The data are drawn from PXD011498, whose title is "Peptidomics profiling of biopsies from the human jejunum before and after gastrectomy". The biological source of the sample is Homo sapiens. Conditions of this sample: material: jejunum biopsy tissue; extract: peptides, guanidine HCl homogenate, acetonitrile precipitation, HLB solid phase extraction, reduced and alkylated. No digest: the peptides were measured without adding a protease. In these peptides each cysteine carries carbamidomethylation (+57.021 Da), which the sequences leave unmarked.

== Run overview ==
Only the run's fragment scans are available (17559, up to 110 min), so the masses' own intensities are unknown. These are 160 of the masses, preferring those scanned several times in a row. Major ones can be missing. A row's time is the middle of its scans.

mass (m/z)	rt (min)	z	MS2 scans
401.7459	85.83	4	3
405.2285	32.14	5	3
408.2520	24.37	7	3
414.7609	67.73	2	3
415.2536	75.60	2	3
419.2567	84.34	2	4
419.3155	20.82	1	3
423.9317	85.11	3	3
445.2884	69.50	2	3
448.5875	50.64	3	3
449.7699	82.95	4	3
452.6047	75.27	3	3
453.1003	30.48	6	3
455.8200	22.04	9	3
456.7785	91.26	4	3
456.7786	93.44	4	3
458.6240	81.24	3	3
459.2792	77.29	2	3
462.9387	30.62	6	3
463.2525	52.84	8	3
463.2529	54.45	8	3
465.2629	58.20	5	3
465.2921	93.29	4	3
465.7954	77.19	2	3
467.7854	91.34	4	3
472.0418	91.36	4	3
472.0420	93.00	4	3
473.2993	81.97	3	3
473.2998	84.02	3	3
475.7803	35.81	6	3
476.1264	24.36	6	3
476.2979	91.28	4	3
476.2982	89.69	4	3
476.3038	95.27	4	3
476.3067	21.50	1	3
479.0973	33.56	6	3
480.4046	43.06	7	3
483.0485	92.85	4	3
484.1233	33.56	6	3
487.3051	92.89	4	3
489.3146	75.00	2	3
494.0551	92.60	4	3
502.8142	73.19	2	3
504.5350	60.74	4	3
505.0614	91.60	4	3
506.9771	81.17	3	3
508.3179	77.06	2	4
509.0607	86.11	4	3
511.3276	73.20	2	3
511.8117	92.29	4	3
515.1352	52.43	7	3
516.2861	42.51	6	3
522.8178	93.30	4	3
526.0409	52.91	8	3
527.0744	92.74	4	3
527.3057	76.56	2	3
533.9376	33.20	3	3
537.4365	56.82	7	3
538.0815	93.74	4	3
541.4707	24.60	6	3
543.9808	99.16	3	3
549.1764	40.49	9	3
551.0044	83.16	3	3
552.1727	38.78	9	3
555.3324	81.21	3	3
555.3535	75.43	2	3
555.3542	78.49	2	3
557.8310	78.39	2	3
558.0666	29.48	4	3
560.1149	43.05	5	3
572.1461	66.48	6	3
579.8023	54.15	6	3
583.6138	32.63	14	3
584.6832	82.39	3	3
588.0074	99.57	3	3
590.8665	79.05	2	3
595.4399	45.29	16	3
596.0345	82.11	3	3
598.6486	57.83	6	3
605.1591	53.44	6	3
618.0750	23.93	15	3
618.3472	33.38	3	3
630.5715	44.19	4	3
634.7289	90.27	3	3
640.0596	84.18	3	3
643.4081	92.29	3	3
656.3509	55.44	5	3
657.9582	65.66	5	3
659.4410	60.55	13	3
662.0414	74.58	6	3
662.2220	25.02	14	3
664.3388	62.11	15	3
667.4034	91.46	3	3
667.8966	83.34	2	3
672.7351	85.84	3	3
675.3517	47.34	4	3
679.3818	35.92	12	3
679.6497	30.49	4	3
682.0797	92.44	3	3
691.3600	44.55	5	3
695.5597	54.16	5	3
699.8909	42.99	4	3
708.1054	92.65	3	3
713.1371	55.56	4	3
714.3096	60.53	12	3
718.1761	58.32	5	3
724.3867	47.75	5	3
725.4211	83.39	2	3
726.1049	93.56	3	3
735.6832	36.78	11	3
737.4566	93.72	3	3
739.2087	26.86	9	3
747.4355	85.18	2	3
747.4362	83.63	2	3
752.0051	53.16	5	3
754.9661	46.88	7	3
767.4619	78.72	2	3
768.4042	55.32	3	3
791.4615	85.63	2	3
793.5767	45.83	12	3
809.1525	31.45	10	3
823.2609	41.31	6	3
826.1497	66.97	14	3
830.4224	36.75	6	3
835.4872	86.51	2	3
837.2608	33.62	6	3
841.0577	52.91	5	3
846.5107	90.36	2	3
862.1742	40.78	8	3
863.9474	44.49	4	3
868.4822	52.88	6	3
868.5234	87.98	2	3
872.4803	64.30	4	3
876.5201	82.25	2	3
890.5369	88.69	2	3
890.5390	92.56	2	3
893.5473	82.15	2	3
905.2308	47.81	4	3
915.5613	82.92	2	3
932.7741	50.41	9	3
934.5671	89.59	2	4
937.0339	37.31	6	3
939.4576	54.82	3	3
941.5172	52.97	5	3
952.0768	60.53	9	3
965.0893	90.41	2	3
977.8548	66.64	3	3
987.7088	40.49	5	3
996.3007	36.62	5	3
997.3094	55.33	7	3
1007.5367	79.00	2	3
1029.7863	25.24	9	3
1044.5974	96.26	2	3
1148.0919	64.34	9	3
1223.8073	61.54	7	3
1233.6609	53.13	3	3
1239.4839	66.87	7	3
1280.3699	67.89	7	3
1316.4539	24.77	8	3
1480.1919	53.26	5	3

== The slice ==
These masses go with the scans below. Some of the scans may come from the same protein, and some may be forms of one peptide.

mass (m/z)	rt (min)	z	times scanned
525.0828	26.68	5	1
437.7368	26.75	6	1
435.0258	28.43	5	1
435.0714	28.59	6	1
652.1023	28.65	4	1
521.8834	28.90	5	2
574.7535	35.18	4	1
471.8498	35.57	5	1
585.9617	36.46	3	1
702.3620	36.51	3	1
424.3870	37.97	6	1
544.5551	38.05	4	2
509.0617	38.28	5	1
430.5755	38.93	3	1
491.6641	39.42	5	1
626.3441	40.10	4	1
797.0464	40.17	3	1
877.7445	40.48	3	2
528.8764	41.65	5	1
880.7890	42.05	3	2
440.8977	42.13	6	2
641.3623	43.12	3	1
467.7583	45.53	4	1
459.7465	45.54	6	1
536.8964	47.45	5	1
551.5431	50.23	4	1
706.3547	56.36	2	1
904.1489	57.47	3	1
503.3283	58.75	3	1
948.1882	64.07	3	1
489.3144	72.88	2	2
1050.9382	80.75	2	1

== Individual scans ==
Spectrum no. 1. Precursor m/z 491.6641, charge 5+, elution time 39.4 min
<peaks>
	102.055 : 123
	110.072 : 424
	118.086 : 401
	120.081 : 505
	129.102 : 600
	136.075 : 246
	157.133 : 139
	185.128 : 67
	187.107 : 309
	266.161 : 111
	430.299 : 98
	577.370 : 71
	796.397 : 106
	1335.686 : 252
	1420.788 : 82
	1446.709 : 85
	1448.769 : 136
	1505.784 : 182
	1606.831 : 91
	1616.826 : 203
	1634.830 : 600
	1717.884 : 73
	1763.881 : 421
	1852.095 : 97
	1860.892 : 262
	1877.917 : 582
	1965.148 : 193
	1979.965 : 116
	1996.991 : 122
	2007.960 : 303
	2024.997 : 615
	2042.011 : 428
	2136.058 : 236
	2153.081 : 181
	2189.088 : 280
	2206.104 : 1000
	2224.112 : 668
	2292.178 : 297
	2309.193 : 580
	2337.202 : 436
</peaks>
Ranked matches:
  HKSEVAHRFKDLGEENFKALV, 98%
Ions assigned: 2206.104 b19-H2O+; 2224.112 b19+; 2024.997 b17+; 1634.830 b14+; 1877.917 b16+; 2309.193 a20+; 120.081 F immonium; 2337.202 b20+; 110.072 H immonium; 1763.881 b15+; 118.086 y1+; 2007.960 b17-NH3+; 1860.892 b16-NH3+; 1335.686 b11+; 2136.058 b18-NH3+; 1616.826 b14-H2O+; 1505.784 b13+; 2153.081 b18+; 157.133 int AL-CO; 1448.769 b12+; 102.055 E immonium; 1996.991 a17+; 266.161 b2+; 430.299 y4+; 1606.831 a14+; 577.370 y5+; 185.128 int AL

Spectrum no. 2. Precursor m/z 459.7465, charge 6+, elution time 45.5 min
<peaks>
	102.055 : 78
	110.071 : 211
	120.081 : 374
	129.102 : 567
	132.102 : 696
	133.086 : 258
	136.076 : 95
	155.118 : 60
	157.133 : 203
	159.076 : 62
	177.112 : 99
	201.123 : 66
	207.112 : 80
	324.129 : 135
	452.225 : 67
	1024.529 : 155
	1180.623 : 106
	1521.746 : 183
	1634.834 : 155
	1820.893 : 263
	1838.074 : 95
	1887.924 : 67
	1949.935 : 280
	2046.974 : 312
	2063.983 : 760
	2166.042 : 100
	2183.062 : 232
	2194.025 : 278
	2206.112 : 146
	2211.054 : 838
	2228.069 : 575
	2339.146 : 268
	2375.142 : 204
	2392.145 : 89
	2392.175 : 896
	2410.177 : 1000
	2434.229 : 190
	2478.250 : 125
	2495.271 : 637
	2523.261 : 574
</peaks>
Ranked matches:
  DAHKSEVAHRFKDLGEENFKALVL, 99%
Ions assigned: 2410.177 b21+; 2392.175 b21-H2O+; 2211.054 b19+; 2063.983 b18+; 132.102 y1+; 2495.271 a22+; 2523.261 b22+; 120.081 F immonium; 2046.974 b18-NH3+; 1949.935 b17+; 2194.025 b19-NH3+; 2339.146 b20+; 1820.893 b16+; 2183.062 a19+; 110.071 H immonium; 1521.746 b13+; 1634.834 b14+; 324.129 b3+; 102.055 E immonium; 452.225 b4+; 159.076 a2+

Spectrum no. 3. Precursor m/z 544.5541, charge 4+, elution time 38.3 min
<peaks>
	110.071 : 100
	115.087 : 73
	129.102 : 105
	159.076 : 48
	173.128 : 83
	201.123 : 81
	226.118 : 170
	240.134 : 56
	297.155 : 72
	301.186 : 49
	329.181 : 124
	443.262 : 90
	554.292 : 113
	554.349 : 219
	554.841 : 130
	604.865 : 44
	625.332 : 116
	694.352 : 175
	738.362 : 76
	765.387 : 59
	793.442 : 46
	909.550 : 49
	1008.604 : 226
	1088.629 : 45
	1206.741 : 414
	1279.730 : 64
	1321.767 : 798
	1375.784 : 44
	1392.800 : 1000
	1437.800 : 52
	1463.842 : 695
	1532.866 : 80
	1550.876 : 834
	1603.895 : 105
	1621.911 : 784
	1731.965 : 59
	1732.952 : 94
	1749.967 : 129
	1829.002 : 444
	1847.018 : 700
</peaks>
Ranked matches:
  LSGAPQASAADVVVVHGRRTAI, 99%
Ions assigned: 1392.800 y13+; 1550.876 y15+; 1321.767 y12+; 1621.911 y16+; 1847.018 y18+; 1463.842 y14+; 1829.002 y18-H2O+; 1206.741 y11+; 1008.604 y9+; 694.352 b8-H2O+; 226.118 int PQ; 1749.967 y17+; 329.181 b4+; 625.332 b7+; 554.292 b6+; 1603.895 y16-H2O+; 110.071 H immonium; 1732.952 y17-NH3+; 443.262 y4-NH3+; 173.128 a2+; 201.123 b2+; 1532.866 y15-H2O+; 297.155 int APQ; 765.387 b9-H2O+; 1731.965 y17-H2O+; 240.134 b3-H2O+; 301.186 a4+; 159.076 int AS; 793.442 y7-NH3+; 1375.784 y13-NH3+

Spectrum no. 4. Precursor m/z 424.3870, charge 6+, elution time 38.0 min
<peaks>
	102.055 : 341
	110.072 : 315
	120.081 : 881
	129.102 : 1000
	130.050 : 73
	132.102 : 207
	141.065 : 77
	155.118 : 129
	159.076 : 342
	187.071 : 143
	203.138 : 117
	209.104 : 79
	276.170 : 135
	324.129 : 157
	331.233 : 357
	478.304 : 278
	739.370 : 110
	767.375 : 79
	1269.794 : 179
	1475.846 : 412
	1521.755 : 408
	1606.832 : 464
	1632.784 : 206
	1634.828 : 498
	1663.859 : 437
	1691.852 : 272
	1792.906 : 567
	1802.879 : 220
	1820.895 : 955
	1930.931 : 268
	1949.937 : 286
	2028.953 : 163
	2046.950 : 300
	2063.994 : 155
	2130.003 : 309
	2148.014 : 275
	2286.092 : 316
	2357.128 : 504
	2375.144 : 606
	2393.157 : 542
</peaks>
Relative to scan 2, this peptide measures about 212.16 Da lighter. The peaks in common include scan 2's b3+, b13+, b14+, b16+, b17+, b18+ and y1+.
Ranked matches:
  DAHKSEVAHRFKDLGEENFKAL, 99%
Ions assigned: 1820.895 b16+; 120.081 F immonium; 1792.906 a16+; 2393.157 b21-NH3+; 1634.828 b14+; 1606.832 a14+; 1663.859 a15+; 1521.755 b13+; 331.233 y3+; 159.076 a2+; 102.055 E immonium; 110.072 H immonium; 2046.950 b18-NH3+; 1949.937 b17+; 478.304 y4+; 1691.852 b15+; 1802.879 b16-H2O+; 132.102 y1+; 324.129 b3+; 2063.994 b18+; 187.071 b2+; 276.170 int FK; 203.138 y2+; 739.370 a7+; 209.104 int AH; 767.375 b7+

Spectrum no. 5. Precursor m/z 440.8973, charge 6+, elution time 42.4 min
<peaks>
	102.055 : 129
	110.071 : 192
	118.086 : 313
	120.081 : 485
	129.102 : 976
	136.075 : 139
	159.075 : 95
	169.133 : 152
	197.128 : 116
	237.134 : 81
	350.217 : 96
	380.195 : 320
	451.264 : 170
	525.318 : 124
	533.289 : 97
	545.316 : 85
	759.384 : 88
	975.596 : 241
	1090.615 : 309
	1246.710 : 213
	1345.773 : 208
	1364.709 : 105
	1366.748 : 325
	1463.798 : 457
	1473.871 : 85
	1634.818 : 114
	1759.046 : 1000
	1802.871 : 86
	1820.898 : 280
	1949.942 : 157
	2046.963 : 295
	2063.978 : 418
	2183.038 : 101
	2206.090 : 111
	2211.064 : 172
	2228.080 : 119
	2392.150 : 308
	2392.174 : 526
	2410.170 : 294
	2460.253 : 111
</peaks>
Against scan 4, the neutral mass is about 99.06 Da heavier. The peaks in common include that scan's b14+, b16+, b17+ and b18+.
Ranked matches:
  DAHKSEVAHRFKDLGEENFKALV, 90%
Ions assigned: 2392.174 b21-H2O+; 120.081 F immonium; 2063.978 b18+; 118.086 y1+; 2046.963 b18-NH3+; 2410.170 b21+; 1820.898 b16+; 110.071 H immonium; 2211.064 b19+; 1949.942 b17+; 102.055 E immonium; 1634.818 b14+; 159.075 a2+; 1802.871 b16-H2O+

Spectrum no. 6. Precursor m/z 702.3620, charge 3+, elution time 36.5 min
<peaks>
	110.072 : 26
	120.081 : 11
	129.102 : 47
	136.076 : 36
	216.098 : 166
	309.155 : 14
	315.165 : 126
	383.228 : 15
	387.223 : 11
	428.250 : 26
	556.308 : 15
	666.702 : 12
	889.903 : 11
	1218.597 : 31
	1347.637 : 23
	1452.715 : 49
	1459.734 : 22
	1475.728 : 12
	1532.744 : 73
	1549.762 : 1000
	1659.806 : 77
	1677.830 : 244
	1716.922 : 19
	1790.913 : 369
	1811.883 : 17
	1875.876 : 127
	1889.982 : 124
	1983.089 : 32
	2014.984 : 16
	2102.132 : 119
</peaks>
Ranked matches:
  TNVLQPPANRPQERGDELA, 90%
Ions assigned: 1549.762 y14+; 1790.913 y16+; 1677.830 y15+; 216.098 b2+; 315.165 b3+; 1889.982 y17+; 1659.806 y15-H2O+; 1532.744 y14-NH3+; 1452.715 y13+; 428.250 b4+; 556.308 b5+

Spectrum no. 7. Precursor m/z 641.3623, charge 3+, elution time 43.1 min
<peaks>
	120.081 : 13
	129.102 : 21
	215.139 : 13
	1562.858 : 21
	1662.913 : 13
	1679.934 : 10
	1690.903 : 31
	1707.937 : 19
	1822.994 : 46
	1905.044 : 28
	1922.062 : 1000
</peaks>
Ranked matches:
  (ac)-AASAARGAAALRRSINQPV, 60%
  something else, 40%
Ions assigned: 1922.062 prec+; 1690.903 b17-NH3+; 1562.858 b16-NH3+; 1707.937 b17+; 215.139 y2+; 1679.934 a17+

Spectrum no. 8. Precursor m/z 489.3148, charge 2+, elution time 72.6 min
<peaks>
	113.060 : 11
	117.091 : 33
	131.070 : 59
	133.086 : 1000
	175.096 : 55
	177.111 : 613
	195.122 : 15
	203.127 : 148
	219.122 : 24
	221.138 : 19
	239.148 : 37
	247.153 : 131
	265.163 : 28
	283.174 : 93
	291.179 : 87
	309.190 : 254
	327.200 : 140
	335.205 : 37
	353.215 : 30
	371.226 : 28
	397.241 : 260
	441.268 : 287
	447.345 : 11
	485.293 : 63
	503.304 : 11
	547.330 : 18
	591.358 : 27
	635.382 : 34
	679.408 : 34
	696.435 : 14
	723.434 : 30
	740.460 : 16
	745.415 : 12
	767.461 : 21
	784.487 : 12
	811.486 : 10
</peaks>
Ranked matches: unassigned

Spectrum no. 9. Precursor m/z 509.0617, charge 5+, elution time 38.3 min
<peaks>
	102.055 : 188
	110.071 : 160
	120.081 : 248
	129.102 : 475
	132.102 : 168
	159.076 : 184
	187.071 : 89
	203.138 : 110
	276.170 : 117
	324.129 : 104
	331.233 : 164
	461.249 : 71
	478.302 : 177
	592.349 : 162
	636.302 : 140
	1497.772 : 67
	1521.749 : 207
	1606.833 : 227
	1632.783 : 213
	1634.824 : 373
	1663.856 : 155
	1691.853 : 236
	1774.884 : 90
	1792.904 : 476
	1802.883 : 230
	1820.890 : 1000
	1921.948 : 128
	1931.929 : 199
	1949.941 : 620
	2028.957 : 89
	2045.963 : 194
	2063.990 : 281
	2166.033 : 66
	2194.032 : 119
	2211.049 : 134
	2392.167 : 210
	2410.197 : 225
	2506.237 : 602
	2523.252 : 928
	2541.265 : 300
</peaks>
Same neutral mass as scan 4, in a different charge state and at about the same time. Recurring here: that scan's b15+, b16+, b17+, b18+, y1+, y2+, y3+ and y4+.
Ranked matches:
  DAHKSEVAHRFKDLGEENFKAL, 99%
Ions assigned: 1820.890 b16+; 1949.941 b17+; 1792.904 a16+; 1634.824 b14+; 2541.265 prec+; 2063.990 b18+; 120.081 F immonium; 1691.853 b15+; 1802.883 b16-H2O+; 1606.833 a14+; 2410.197 b21+; 2392.167 b21-H2O+; 1521.749 b13+; 1931.929 b17-H2O+; 2045.963 b18-H2O+; 102.055 E immonium; 159.076 a2+; 478.302 y4+; 132.102 y1+; 331.233 y3+; 592.349 y5+; 110.071 H immonium; 1663.856 a15+; 2211.049 b19+; 1921.948 a17+; 2194.032 b19-NH3+; 276.170 int FK; 203.138 y2+; 324.129 b3+; 187.071 b2+; 461.249 int NFKA

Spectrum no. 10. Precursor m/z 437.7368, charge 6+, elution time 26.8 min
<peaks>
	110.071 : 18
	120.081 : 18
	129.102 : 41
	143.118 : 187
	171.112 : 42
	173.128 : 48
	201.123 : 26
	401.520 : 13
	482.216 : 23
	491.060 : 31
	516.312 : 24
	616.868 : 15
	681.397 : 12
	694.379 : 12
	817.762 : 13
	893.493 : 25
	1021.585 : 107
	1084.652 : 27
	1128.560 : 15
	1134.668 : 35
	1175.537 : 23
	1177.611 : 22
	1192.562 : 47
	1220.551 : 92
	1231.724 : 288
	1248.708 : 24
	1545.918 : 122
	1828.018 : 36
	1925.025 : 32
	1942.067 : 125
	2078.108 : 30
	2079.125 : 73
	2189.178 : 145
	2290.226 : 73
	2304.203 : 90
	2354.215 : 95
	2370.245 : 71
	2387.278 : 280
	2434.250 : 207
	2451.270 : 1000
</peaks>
Ranked matches:
  AVPM(ox)QHNNRPTQPLKGRTVRASF, 90%
Ions assigned: 2451.270 y21+; 1231.724 y11+; 2387.278 y21-CH4SO+; 2434.250 y21-NH3+; 143.118 a2+; 2189.178 y19-H2O+; 1942.067 y17+; 1021.585 y9+; 2354.215 y20+; 2290.226 y20-CH4SO+; 2079.125 y18+; 173.128 int TV-CO; 171.112 b2+; 1828.018 y16+; 1134.668 y10+; 201.123 int TV; 893.493 y8+; 1177.611 y20++; 110.071 H immonium; 120.081 F immonium; 817.762 y21+++

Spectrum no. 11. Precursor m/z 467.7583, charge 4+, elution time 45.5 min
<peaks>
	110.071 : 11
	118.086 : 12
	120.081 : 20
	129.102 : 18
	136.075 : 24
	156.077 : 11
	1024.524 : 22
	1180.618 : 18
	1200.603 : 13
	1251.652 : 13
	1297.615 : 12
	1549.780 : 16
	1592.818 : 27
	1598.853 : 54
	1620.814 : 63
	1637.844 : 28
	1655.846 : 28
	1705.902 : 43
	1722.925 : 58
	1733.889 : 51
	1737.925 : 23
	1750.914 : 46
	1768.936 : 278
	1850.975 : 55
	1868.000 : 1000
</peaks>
Ranked matches:
  (ac)-ARPGMERWRDRLALV, 90%
Ions assigned: 1868.000 prec+; 1620.814 b13-NH3+; 1722.925 a14+; 1598.853 y13+; 1733.889 b14-NH3+; 1750.914 b14+; 1637.844 b13+; 1737.925 y14-NH3+; 1549.780 b12-NH3+; 1297.615 b10+; 118.086 y1+

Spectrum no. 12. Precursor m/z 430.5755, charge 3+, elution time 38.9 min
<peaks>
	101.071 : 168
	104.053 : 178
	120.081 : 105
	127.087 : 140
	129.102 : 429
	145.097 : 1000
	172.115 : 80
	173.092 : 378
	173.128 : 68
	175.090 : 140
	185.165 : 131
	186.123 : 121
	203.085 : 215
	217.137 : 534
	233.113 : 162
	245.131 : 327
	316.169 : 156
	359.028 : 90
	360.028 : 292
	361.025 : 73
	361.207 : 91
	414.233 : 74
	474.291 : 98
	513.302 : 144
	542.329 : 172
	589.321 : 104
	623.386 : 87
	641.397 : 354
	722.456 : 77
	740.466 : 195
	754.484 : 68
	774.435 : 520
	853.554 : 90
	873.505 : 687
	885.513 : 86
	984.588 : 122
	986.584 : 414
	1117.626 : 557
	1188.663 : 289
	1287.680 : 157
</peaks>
Ranked matches:
  TAMLVGKDLKVD, 99%
Ions assigned: 145.097 a2+; 873.505 y8+; 1117.626 y10+; 217.137 int ML-CO; 774.435 y7+; 986.584 y9+; 173.092 b2+; 245.131 int ML; 1188.663 y11+; 203.085 int AM; 104.053 M immonium; 233.113 y2+; 316.169 int AML; 175.090 int AM-CO; 186.123 int GK; 589.321 y5+; 474.291 y4+; 361.207 y3+; 414.233 int GKDL

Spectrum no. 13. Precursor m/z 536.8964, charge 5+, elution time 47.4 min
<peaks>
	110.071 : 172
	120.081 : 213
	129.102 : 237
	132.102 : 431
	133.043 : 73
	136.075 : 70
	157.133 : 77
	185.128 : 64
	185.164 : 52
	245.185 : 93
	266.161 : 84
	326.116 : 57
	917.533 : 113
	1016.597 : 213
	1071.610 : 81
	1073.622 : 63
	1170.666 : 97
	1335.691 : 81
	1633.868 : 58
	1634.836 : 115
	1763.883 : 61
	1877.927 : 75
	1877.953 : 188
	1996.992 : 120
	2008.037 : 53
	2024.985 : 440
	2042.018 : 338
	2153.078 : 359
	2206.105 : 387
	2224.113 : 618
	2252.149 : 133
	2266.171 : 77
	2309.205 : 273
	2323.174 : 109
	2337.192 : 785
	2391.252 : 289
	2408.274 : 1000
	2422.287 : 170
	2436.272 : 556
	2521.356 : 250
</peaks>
Relative to scan 1, this peptide measures about 226.16 Da heavier. Shared peaks include scan 1's b11+, b14+, b15+, b16+, b17+, b18+, b19+ and b20+.
Ranked matches:
  HKSEVAHRFKDLGEENFKALVLI, 98%
Ions assigned: 2408.274 a21+; 2337.192 b20+; 2224.113 b19+; 2436.272 b21+; 2024.985 b17+; 132.102 y1+; 2206.105 b19-H2O+; 2153.078 b18+; 2309.205 a20+; 120.081 F immonium; 110.071 H immonium; 1996.992 a17+; 1634.836 b14+; 245.185 y2+; 266.161 b2+; 1335.691 b11+; 157.133 int AL-CO; 1877.927 b16+; 185.128 int AL; 1763.883 b15+

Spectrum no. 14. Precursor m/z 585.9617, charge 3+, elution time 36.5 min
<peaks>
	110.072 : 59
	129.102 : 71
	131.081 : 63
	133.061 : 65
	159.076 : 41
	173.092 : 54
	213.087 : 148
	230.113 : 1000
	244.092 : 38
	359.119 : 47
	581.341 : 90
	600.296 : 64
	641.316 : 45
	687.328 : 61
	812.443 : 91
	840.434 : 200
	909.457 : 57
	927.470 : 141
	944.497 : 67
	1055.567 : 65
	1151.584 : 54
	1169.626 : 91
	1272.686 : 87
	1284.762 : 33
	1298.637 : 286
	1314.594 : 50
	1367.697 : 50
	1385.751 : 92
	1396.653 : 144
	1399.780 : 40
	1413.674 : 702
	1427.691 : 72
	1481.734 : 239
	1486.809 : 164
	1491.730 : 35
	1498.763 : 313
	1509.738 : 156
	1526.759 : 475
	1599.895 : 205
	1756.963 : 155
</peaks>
Ranked matches:
  VPRIDCVSKNEDIPN, 99%
Ions assigned: 230.113 y2+; 1413.674 b12+; 1526.759 b13+; 1498.763 a13+; 1298.637 b11+; 840.434 b7+; 1509.738 b13-NH3+; 213.087 y2-NH3+; 1396.653 b12-NH3+; 927.470 b8+; 812.443 a7+; 581.341 b5+; 133.061 y1+; 1055.567 b9+; 909.457 b8-H2O+; 1151.584 b10-H2O+; 359.119 int NED; 641.316 b11-NH3++; 244.092 int NE

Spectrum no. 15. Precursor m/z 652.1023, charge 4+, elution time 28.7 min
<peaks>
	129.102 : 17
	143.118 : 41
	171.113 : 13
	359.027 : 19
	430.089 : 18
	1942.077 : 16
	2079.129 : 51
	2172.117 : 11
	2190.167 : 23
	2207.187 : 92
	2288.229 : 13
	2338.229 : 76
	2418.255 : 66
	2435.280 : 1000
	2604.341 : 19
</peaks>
Compared with scan 10, the neutral mass is about 16.00 Da lighter. Shared peaks include scan 10's b2+, y17+ and y18+. Shifted by that mass: scan 10's y20+ to 2338.229, y21+ to 2435.280.
Ranked matches:
  AVPMQHNNRPTQPLKGRTVRASF, 60%
  something else, 40%
Ions assigned: 2435.280 y21+; 2207.187 y19+; 2338.229 y20+; 2418.255 y21-NH3+; 2079.129 y18+; 143.118 a2+; 2190.167 y19-NH3+; 1942.077 y17+; 171.113 b2+

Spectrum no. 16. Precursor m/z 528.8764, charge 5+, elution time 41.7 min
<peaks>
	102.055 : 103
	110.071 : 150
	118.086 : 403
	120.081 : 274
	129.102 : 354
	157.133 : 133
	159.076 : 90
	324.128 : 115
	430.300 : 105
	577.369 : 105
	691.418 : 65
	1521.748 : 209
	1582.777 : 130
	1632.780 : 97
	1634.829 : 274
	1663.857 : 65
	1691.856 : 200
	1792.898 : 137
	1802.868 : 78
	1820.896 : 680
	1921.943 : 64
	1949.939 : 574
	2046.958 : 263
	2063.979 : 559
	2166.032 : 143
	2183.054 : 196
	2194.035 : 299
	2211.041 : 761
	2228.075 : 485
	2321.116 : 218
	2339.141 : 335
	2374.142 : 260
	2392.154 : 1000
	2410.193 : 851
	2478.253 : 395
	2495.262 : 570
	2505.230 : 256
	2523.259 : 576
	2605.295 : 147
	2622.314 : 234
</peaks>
Same neutral mass as scan 5, at another charge. Recurring here: scan 5's b14+, b16+, b17+, b18+, b19+, b21+ and y1+.
Ranked matches:
  DAHKSEVAHRFKDLGEENFKALV, 99%
Ions assigned: 2392.154 b21-H2O+; 2410.193 b21+; 2211.041 b19+; 1820.896 b16+; 2523.259 b22+; 1949.939 b17+; 2495.262 a22+; 2063.979 b18+; 118.086 y1+; 2339.141 b20+; 2194.035 b19-NH3+; 120.081 F immonium; 1634.829 b14+; 2046.958 b18-NH3+; 2505.230 b22-H2O+; 2321.116 b20-H2O+; 1521.748 b13+; 1691.856 b15+; 2183.054 a19+; 110.071 H immonium; 1792.898 a16+; 324.128 b3+; 577.369 y5+; 430.300 y4+; 102.055 E immonium; 159.076 a2+; 1802.868 b16-H2O+; 1663.857 a15+; 1921.943 a17+

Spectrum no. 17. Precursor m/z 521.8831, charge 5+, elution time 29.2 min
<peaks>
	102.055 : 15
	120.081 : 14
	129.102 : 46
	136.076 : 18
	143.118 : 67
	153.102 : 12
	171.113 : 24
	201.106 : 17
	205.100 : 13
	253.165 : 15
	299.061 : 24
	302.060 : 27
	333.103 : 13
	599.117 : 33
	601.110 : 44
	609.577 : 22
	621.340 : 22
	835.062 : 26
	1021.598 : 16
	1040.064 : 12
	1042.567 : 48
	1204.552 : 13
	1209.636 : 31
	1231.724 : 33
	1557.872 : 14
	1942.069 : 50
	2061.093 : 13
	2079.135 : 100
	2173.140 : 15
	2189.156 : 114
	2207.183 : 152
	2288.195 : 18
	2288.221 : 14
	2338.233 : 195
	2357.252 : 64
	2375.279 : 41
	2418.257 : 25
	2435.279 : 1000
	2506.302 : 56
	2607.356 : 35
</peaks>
Against scan 10, this peptide measures about 16.00 Da lighter. The peaks in common include scan 10's b2+, y9+, y11+, y17+ and y18+. Shifted by that mass: that scan's y20+ to 2338.233, y21+ to 2435.279.
Ranked matches:
  AVPMQHNNRPTQPLKGRTVRASF, 90%
Ions assigned: 2435.279 y21+; 2338.233 y20+; 2207.183 y19+; 2189.156 y19-H2O+; 2079.135 y18+; 143.118 a2+; 1942.069 y17+; 1231.724 y11+; 1209.636 y21-NH3++; 2418.257 y21-NH3+; 171.113 b2+; 1021.598 y9+; 120.081 F immonium; 1557.872 y14+; 2061.093 y18-H2O+; 153.102 b2-H2O+; 1040.064 y18++

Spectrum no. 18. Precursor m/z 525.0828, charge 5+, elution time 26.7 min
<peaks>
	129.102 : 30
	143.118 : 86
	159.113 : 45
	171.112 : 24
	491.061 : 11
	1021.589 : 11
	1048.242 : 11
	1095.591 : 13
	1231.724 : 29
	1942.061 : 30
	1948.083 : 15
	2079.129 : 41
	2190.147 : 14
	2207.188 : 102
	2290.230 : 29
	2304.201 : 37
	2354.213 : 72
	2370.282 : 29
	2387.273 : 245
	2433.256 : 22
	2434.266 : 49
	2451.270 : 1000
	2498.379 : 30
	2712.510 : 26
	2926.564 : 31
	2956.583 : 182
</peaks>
Same neutral mass as scan 10, in a different charge state and at about the same time. Recurring here: scan 10's b2+, y9+, y11+, y17+, y18+, y20+ and y21+.
Ranked matches:
  AVPM(ox)QHNNRPTQPLKGRTVRASF, 85%
  something else, 15%
Ions assigned: 2451.270 y21+; 2387.273 y21-CH4SO+; 2207.188 y19+; 143.118 a2+; 2354.213 y20+; 2434.266 y21-NH3+; 2079.129 y18+; 1942.061 y17+; 2290.230 y20-CH4SO+; 1231.724 y11+; 171.112 b2+; 2433.256 y21-H2O+; 2190.147 y19-NH3+; 1095.591 y19-NH3++; 491.061 y21^5; 1021.589 y9+

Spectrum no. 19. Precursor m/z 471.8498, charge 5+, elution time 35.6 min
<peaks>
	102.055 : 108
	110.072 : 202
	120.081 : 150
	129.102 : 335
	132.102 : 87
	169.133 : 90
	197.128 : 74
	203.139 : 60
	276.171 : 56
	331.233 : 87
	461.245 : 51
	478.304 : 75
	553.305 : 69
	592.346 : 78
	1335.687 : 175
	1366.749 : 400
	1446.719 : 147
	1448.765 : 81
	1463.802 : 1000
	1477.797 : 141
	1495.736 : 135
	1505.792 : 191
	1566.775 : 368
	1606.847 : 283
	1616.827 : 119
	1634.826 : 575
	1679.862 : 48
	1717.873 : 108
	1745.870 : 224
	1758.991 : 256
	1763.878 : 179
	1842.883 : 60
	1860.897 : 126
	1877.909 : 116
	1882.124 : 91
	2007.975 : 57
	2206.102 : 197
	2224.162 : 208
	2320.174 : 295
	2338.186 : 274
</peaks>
Against scan 1, the neutral mass is about 99.07 Da lighter. Shared peaks include scan 1's b11+, b12+, b13+, b14+, b15+ and b16+. Shifted by that mass: scan 1's y4+ to 331.233 (y3+ here), y5+ to 478.304 (y4+ here).
Ranked matches:
  HKSEVAHRFKDLGEENFKAL, 90%
Ions assigned: 1634.826 b14+; 1606.847 a14+; 1745.870 b15-H2O+; 110.072 H immonium; 2206.102 b19-H2O+; 1505.792 b13+; 1763.878 b15+; 1335.687 b11+; 120.081 F immonium; 1477.797 a13+; 1860.897 b16-NH3+; 1616.827 b14-H2O+; 1877.909 b16+; 102.055 E immonium; 132.102 y1+; 331.233 y3+; 1448.765 b12+; 592.346 y5+; 478.304 y4+; 203.139 y2+; 2007.975 b17-NH3+; 276.171 int FK

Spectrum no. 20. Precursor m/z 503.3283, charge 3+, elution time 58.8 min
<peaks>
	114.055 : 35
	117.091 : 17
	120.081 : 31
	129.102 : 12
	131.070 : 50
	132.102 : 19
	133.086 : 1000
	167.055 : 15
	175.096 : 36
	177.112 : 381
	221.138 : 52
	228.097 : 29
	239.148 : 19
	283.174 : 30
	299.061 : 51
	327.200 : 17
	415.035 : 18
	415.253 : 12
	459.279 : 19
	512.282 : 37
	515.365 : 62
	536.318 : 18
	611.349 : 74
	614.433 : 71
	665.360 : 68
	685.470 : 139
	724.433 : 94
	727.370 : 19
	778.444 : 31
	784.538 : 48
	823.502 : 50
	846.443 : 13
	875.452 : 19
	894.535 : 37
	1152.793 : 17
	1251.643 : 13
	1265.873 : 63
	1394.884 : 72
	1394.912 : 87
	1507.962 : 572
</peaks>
Ranked matches:
  (ac)-AELRVLVAVKRVI, 99%
Ions assigned: 1507.962 prec+; 685.470 y6+; 724.433 b6+; 1394.912 y12+; 611.349 b5+; 614.433 y5+; 1265.873 y11+; 515.365 y4+; 823.502 b7+; 784.538 y7+; 512.282 b4+; 894.535 b8+; 114.055 b1+; 132.102 y1+; 1152.793 y10+

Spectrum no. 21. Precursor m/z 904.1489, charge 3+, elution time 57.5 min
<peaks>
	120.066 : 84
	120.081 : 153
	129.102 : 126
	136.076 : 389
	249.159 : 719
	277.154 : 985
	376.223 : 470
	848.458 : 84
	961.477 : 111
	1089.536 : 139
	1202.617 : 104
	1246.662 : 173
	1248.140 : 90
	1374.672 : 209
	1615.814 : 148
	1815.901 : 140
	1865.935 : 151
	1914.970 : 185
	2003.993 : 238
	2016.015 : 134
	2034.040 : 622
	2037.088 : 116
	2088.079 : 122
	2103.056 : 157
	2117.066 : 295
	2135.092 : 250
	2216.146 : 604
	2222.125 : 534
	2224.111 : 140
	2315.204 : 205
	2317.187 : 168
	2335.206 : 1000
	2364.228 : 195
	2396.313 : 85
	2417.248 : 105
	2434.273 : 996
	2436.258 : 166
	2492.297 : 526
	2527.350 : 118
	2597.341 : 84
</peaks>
Ranked matches:
  IYVLSTPAHIQIGDIQMRPTEQVT, 99%
Ions assigned: 2335.206 y21+; 2434.273 y22+; 277.154 b2+; 249.159 a2+; 2034.040 y18+; 2222.125 y20+; 2492.297 b22+; 376.223 b3+; 136.076 Y immonium; 2117.066 y19-H2O+; 2135.092 y19+; 1374.672 y12+; 2364.228 b21+; 1246.662 b22++; 2317.187 y21-H2O+; 1615.814 y14+; 1089.536 y9+; 2037.088 b18+; 961.477 y8+; 2417.248 y22-NH3+; 1202.617 y10+; 120.066 y1+; 2597.341 y23+

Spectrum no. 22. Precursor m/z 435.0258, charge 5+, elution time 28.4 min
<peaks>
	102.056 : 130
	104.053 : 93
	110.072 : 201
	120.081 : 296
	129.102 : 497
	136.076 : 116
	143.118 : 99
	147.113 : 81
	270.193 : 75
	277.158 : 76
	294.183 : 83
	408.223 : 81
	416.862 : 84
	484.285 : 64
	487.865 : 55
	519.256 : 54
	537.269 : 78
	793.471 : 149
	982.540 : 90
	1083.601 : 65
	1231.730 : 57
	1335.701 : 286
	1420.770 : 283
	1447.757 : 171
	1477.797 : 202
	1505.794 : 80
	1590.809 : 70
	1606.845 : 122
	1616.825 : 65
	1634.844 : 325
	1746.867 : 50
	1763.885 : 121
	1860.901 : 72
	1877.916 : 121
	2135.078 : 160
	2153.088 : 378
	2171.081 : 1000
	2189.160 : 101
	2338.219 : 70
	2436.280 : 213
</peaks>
Compared with scan 19, the neutral mass is about 184.12 Da lighter. Shared peaks include that scan's b11+, b13+, b14+, b15+ and b16+. Moved by the same mass: that scan's y3+ to 147.113 (y1+ here), y4+ to 294.183 (y2+ here), y5+ to 408.223 (y3+ here).
Ranked matches:
  HKSEVAHRFKDLGEENFK, 90%
Ions assigned: 129.102 y1-H2O+; 1634.844 b14+; 120.081 F immonium; 1335.701 b11+; 1477.797 a13+; 110.072 H immonium; 102.056 E immonium; 1606.845 a14+; 1763.885 b15+; 1877.916 b16+; 294.183 y2+; 408.223 y3+; 147.113 y1+; 1505.794 b13+; 537.269 y4+; 277.158 y2-NH3+; 1860.901 b16-NH3+; 1590.809 y13+; 1616.825 b14-H2O+; 519.256 y4-H2O+; 1746.867 b15-NH3+

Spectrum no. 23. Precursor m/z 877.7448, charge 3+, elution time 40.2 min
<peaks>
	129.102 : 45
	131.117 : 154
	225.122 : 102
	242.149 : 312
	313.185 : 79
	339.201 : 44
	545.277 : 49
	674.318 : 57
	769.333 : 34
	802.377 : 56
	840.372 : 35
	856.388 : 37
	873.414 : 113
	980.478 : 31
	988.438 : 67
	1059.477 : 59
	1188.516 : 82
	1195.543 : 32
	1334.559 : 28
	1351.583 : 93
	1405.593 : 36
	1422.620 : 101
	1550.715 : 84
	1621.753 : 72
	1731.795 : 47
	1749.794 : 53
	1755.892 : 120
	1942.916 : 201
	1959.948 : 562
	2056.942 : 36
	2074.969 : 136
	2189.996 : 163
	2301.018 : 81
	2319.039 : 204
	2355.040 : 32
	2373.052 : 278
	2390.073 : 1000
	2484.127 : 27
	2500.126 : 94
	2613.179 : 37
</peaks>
Ranked matches:
  LQAEDDPLQAKAYEADAQEQRGAN, 99%
Ions assigned: 2390.073 y22+; 1959.948 y18+; 242.149 b2+; 2373.052 y22-NH3+; 2319.039 y21+; 1942.916 y18-NH3+; 2189.996 y20+; 2074.969 y19+; 873.414 y8+; 225.122 b2-NH3+; 1422.620 y13+; 2500.126 y23-H2O+; 1351.583 y12+; 1550.715 y14+; 1188.516 y11+; 2301.018 y21-H2O+; 313.185 b3+; 1621.753 y15+; 988.438 y9+; 1059.477 y10+; 674.318 y6+; 802.377 y7+; 1749.794 y16+; 545.277 y5+; 1731.795 y16-H2O+; 339.201 int PLQ; 856.388 y8-NH3+; 2056.942 y19-H2O+; 1405.593 y13-NH3+; 769.333 b7+; 1195.543 y22++; 980.478 y18++; 1334.559 y12-NH3+

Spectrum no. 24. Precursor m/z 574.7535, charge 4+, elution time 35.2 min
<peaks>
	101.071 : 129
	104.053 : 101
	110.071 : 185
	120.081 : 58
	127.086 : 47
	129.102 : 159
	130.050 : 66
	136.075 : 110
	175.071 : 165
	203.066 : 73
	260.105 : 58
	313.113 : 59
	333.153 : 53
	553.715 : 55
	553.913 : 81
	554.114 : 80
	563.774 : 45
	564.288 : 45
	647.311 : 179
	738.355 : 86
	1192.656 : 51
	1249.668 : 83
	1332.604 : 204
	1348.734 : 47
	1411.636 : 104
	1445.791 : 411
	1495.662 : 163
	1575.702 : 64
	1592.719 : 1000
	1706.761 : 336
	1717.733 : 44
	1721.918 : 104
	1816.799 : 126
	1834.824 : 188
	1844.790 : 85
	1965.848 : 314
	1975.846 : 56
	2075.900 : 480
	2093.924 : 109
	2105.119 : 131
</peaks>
Ranked matches:
  DSQMQNPYSRHSSMPRPDY, 90%
Ions assigned: 1592.719 y13+; 2075.900 y17-H2O+; 1706.761 y14+; 1965.848 y16+; 1332.604 y11+; 1834.824 y15+; 110.071 H immonium; 647.311 y5+; 175.071 a2+; 1495.662 y12+; 101.071 Q immonium; 1816.799 y15-H2O+; 136.075 Y immonium; 2093.924 y17+; 104.053 M immonium; 203.066 b2+; 1575.702 y13-NH3+; 313.113 b3-H2O+; 260.105 int QM

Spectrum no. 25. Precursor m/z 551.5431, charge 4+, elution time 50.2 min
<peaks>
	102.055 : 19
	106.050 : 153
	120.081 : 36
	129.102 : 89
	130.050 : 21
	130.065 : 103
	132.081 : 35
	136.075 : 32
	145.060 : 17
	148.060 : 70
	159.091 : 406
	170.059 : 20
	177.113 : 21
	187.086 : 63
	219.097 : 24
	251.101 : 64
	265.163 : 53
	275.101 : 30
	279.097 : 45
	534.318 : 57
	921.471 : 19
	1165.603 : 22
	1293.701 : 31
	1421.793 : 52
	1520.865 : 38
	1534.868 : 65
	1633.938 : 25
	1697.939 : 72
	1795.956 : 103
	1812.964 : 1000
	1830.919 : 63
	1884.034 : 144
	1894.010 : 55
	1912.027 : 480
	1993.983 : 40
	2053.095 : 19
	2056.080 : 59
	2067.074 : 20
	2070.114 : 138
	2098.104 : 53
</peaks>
Ranked matches:
  DYIKKLMTKGRYSLDVWS, 90%
Ions assigned: 1812.964 b15+; 1912.027 b16+; 159.091 W immonium; 106.050 y1+; 1884.034 a16+; 2070.114 y17-H2O+; 1795.956 b15-NH3+; 1697.939 b14+; 251.101 a2+; 1894.010 b16-H2O+; 2098.104 b17+; 279.097 b2+; 136.075 Y immonium

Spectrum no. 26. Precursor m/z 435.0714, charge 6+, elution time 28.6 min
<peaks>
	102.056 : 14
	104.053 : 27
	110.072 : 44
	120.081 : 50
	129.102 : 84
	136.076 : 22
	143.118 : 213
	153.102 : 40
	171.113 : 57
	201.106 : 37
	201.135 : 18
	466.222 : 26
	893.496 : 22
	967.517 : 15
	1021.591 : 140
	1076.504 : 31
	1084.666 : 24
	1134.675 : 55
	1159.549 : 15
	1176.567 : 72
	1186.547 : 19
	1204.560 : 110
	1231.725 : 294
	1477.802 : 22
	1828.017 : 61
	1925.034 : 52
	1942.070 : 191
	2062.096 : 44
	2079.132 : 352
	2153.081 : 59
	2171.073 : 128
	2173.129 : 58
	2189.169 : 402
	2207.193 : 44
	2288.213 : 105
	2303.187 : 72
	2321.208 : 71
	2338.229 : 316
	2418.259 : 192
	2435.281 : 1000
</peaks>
Same neutral mass as scan 17, at another charge. Shared peaks include that scan's b2+, y9+, y11+, y17+, y18+, y19+, y20+ and y21+.
Ranked matches:
  AVPMQHNNRPTQPLKGRTVRASF, 90%
Ions assigned: 2435.281 y21+; 2189.169 y19-H2O+; 2079.132 y18+; 2338.229 y20+; 1231.725 y11+; 143.118 a2+; 2418.259 y21-NH3+; 1942.070 y17+; 1021.591 y9+; 2321.208 y20-NH3+; 1828.017 y16+; 171.113 b2+; 1134.675 y10+; 1925.034 y17-NH3+; 120.081 F immonium; 2207.193 y19+; 2062.096 y18-NH3+; 110.072 H immonium; 153.102 b2-H2O+; 104.053 M immonium; 893.496 y8+

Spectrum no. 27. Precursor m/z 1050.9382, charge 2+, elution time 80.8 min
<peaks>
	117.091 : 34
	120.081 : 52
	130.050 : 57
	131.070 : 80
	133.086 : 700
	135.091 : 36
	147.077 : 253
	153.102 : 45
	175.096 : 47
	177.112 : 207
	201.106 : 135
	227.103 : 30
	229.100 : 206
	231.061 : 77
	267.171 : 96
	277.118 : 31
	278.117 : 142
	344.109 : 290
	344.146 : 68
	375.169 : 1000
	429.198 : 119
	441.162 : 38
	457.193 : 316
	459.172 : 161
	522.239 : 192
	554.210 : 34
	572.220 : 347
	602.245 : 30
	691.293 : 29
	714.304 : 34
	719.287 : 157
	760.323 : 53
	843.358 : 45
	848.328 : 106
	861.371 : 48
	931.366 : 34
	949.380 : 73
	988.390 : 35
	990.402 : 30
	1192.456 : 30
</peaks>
Ranked matches:
  (ac)-ADDLDFETGDAGASATFPMQ, 99%
Ions assigned: 375.169 y3+; 572.220 b5+; 457.193 b4+; 344.109 b3+; 147.077 y1+; 229.100 int PM; 522.239 y4+; 459.172 int DDLD; 719.287 b6+; 278.117 y2+; 201.106 int PM-CO; 429.198 a4+; 848.328 b7+; 231.061 int DD; 949.380 b8+; 344.146 int DDL; 130.050 y1-NH3+; 120.081 F immonium; 988.390 b9-H2O+; 931.366 b8-H2O+; 554.210 b5-H2O+; 277.118 int FE; 1192.456 b11+; 691.293 a6+

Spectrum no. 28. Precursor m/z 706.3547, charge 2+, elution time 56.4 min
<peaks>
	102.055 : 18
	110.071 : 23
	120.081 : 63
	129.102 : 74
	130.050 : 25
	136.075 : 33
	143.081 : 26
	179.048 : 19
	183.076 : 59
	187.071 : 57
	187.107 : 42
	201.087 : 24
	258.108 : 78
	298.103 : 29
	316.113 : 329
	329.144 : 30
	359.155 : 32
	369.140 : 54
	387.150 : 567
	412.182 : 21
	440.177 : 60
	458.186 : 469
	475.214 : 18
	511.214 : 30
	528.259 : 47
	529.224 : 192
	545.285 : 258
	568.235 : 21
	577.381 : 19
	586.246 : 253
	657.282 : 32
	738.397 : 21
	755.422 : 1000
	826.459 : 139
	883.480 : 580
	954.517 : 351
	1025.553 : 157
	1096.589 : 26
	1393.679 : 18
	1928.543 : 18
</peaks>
Ranked matches:
  (ac)-SADAAAGAPLPRLC, 99%
Ions assigned: 755.422 y6+; 883.480 y8+; 387.150 b4+; 458.186 b5+; 954.517 y9+; 316.113 b3+; 545.285 y4+; 586.246 b7+; 529.224 b6+; 1025.553 y10+; 826.459 y7+; 258.108 int ADA; 440.177 b5-H2O+; 183.076 b2-H2O+; 187.071 int AD; 369.140 b4-H2O+; 528.259 y4-NH3+; 657.282 b8+; 359.155 a4+; 511.214 b6-H2O+; 329.144 int ADAA; 298.103 b3-H2O+; 143.081 int AA; 1096.589 y11+; 130.050 b1+; 201.087 b2+; 568.235 b7-H2O+; 738.397 y6-NH3+; 179.048 y1+; 577.381 int PLPRL; 102.055 a1+

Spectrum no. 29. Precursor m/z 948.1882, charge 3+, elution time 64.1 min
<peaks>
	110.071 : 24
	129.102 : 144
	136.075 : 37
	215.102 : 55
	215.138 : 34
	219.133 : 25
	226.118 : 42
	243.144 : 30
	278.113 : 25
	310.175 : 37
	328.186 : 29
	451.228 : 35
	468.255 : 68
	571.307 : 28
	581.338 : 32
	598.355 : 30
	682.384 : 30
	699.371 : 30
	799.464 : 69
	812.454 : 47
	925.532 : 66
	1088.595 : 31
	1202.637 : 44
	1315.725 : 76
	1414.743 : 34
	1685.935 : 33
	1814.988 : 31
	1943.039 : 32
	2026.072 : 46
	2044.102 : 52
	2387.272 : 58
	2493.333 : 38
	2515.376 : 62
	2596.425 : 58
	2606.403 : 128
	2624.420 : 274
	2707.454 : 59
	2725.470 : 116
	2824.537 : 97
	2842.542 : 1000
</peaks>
Ranked matches:
  (ac)-ATLKDQLIYNLLKEEQTPQNKITV, 99%
Ions assigned: 2842.542 prec+; 2624.420 b22+; 2606.403 b22-H2O+; 2725.470 b23+; 1315.725 b11+; 799.464 y7+; 468.255 int PQNK; 925.532 b8+; 2515.376 y21+; 2707.454 b23-H2O+; 2596.425 a22+; 2387.272 y20+; 215.102 b2+; 2044.102 b17+; 812.454 b7+; 2026.072 b17-H2O+; 1202.637 b10+; 226.118 int PQ; 2493.333 b21-H2O+; 136.075 Y immonium; 310.175 b3-H2O+; 215.138 int TL; 1414.743 y12+; 1685.935 b14+; 581.338 int PQNKI; 1943.039 b16+; 1088.595 b9+; 1814.988 b15+; 243.144 int NK; 682.384 int PQNKIT; 699.371 b6+; 328.186 b3+; 571.307 b5+; 278.113 int YN; 219.133 y2+

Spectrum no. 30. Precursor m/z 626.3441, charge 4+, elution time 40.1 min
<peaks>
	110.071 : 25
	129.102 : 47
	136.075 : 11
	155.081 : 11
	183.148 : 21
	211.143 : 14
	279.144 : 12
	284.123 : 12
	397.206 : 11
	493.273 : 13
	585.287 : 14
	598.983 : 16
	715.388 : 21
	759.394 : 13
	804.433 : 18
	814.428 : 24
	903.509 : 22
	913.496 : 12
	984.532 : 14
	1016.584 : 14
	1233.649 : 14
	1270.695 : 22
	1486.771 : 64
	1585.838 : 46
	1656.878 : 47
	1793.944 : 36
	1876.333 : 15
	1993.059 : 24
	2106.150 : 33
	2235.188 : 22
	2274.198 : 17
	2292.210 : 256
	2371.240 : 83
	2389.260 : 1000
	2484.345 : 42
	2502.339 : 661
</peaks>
Ranked matches:
  LPGELAKHAVSEGTKAVTKYTSSK, 99%
Ions assigned: 2389.260 y23+; 2502.339 prec+; 2292.210 y22+; 2371.240 y23-H2O+; 1486.771 y14+; 129.102 y1-H2O+; 1656.878 y16+; 1585.838 y15+; 1793.944 y17+; 2106.150 y20+; 110.071 H immonium; 1993.059 y19+; 814.428 y7+; 2235.188 y21+; 1270.695 y12+; 183.148 a2+; 2274.198 y22-H2O+; 585.287 y5+; 984.532 y9+; 211.143 b2+; 1016.584 b10+; 913.496 y8+; 284.123 int PGE; 136.075 Y immonium; 397.206 b4+; 155.081 int PG

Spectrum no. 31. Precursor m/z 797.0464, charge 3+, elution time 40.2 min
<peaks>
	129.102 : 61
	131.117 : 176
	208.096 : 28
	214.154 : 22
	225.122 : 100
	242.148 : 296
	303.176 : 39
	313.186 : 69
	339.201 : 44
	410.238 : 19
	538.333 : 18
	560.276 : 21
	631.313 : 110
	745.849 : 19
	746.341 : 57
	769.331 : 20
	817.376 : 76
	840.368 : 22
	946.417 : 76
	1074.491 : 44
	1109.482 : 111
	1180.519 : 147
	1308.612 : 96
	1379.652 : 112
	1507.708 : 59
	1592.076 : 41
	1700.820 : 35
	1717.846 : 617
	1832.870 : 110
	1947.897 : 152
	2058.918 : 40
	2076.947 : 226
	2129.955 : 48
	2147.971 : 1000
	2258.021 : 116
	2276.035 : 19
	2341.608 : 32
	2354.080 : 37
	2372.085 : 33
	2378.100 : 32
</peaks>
Relative to scan 23, this peptide measures about 242.10 Da lighter. Recurring here: scan 23's b2+, b3+ and b7+. Shifted by that mass: scan 23's y5+ to 303.176 (y2+ here), y7+ to 560.276 (y4+ here), y8+ to 631.313 (y5+ here), y9+ to 746.341 (y6+ here), y10+ to 817.376 (y7+ here).
Ranked matches:
  LQAEDDPLQAKAYEADAQEQR, 99%
Ions assigned: 2147.971 y19+; 1717.846 y15+; 242.148 b2+; 2076.947 y18+; 1947.897 y17+; 1180.519 y10+; 2258.021 y20-H2O+; 1379.652 y12+; 1109.482 y9+; 1832.870 y16+; 631.313 y5+; 225.122 b2-NH3+; 1308.612 y11+; 946.417 y8+; 817.376 y7+; 313.186 b3+; 1507.708 y13+; 746.341 y6+; 2129.955 y19-H2O+; 339.201 int PLQ; 1074.491 y19++; 2058.918 y18-H2O+; 303.176 y2+; 1700.820 y15-NH3+; 214.154 a2+; 560.276 y4+; 769.331 b7+; 410.238 int PLQA; 745.849 y13-NH3++; 2276.035 y20+; 538.333 int PLQAK

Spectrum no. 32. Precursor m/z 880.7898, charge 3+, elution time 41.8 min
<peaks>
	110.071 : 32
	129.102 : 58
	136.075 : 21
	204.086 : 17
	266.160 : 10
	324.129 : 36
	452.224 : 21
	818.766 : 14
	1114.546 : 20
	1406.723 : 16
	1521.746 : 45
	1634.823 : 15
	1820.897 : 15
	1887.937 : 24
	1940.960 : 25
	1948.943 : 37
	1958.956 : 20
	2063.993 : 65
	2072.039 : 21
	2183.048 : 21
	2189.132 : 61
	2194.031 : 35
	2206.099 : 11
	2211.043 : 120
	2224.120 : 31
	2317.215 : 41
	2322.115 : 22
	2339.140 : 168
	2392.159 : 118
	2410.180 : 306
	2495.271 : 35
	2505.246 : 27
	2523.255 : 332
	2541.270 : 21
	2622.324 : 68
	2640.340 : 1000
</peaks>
Same neutral mass as scan 16, at another charge and at about the same time. Recurring here: scan 16's b13+, b14+, b16+, b18+, b19+, b20+, b21+ and b22+.
Ranked matches:
  DAHKSEVAHRFKDLGEENFKALV, 99%
Ions assigned: 2640.340 prec+; 2523.255 b22+; 2410.180 b21+; 2339.140 b20+; 2211.043 b19+; 2392.159 b21-H2O+; 2063.993 b18+; 2189.132 y19+; 1521.746 b13+; 2317.215 y20+; 324.129 b3+; 2495.271 a22+; 2194.031 b19-NH3+; 110.071 H immonium; 2505.246 b22-H2O+; 2322.115 b20-NH3+; 2183.048 a19+; 452.224 b4+; 1406.723 b12+; 1634.823 b14+; 1820.897 b16+; 818.766 y21+++; 266.160 int HK

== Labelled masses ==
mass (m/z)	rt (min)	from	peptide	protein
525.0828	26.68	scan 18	AVPM(ox)QHNNRPTQPLKGRTVRASF	CA1
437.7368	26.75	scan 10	AVPM(ox)QHNNRPTQPLKGRTVRASF	CA1
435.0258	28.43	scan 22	HKSEVAHRFKDLGEENFK	ALB
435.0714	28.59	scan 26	AVPMQHNNRPTQPLKGRTVRASF	CA1
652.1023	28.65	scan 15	AVPMQHNNRPTQPLKGRTVRASF (uncertain)	CA1, if the peptide is right
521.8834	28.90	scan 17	AVPMQHNNRPTQPLKGRTVRASF	CA1
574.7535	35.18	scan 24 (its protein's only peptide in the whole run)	DSQMQNPYSRHSSMPRPDY	MUC13 (rests on one peptide)
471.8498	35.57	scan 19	HKSEVAHRFKDLGEENFKAL	ALB
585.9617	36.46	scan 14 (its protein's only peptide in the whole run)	VPRIDCVSKNEDIPN	ATP1B3 (rests on one peptide)
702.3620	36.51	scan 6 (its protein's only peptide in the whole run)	TNVLQPPANRPQERGDELA	TGFBI (rests on one peptide)
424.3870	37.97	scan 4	DAHKSEVAHRFKDLGEENFKAL	ALB
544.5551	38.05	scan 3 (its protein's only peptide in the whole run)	LSGAPQASAADVVVVHGRRTAI	ACAA1 (rests on one peptide)
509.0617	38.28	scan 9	DAHKSEVAHRFKDLGEENFKAL	ALB
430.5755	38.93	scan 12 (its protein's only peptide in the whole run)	TAMLVGKDLKVD	LTA4H (rests on one peptide)
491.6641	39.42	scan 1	HKSEVAHRFKDLGEENFKALV	ALB
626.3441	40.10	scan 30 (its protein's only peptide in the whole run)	LPGELAKHAVSEGTKAVTKYTSSK	H2BC26 (or a close relative) (rests on one peptide)
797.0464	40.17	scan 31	LQAEDDPLQAKAYEADAQEQR	DEFA6
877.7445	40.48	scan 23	LQAEDDPLQAKAYEADAQEQRGAN	DEFA6
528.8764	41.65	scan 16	DAHKSEVAHRFKDLGEENFKALV	ALB
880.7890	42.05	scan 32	DAHKSEVAHRFKDLGEENFKALV	ALB
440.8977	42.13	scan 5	DAHKSEVAHRFKDLGEENFKALV	ALB
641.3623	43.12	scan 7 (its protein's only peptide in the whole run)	(ac)-AASAARGAAALRRSINQPV (uncertain)	SLIRP, if the peptide is right (rests on one peptide)
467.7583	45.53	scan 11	(ac)-ARPGMERWRDRLALV	DHRS11
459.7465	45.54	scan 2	DAHKSEVAHRFKDLGEENFKALVL	ALB
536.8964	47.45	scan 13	HKSEVAHRFKDLGEENFKALVLI	ALB
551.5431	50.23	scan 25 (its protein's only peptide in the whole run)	DYIKKLMTKGRYSLDVWS	POR (rests on one peptide)
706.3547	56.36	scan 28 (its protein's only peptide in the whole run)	(ac)-SADAAAGAPLPRLC	NHERF1 (rests on one peptide)
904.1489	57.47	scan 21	IYVLSTPAHIQIGDIQMRPTEQVT	DHRS11
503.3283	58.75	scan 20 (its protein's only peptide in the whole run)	(ac)-AELRVLVAVKRVI	ETFB (rests on one peptide)
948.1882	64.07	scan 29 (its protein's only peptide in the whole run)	(ac)-ATLKDQLIYNLLKEEQTPQNKITV	LDHA (rests on one peptide)
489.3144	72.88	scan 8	likely an ethoxylated polymer, one of a series with steps of C2H4O	-
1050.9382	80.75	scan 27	(ac)-ADDLDFETGDAGASATFPMQ	EIF5A (or a close relative)

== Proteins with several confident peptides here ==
- Scans 1, 2, 4, 5, 9, 13, 16, 19, 22 and 32: 7 peptides of Albumin (ALB, P02768). These scans cover residues 25-49 of its 609 residues.
- Scans 11 and 21: 2 peptides of Dehydrogenase/reductase SDR family member 11 (DHRS11, Q6UWP2). These scans cover residues 2-16 and 237-260 of its 260 residues.
- Scans 23 and 31: 2 peptides of Defensin-6 (DEFA6, Q01524). These scans cover residues 22-45 of its 100 residues.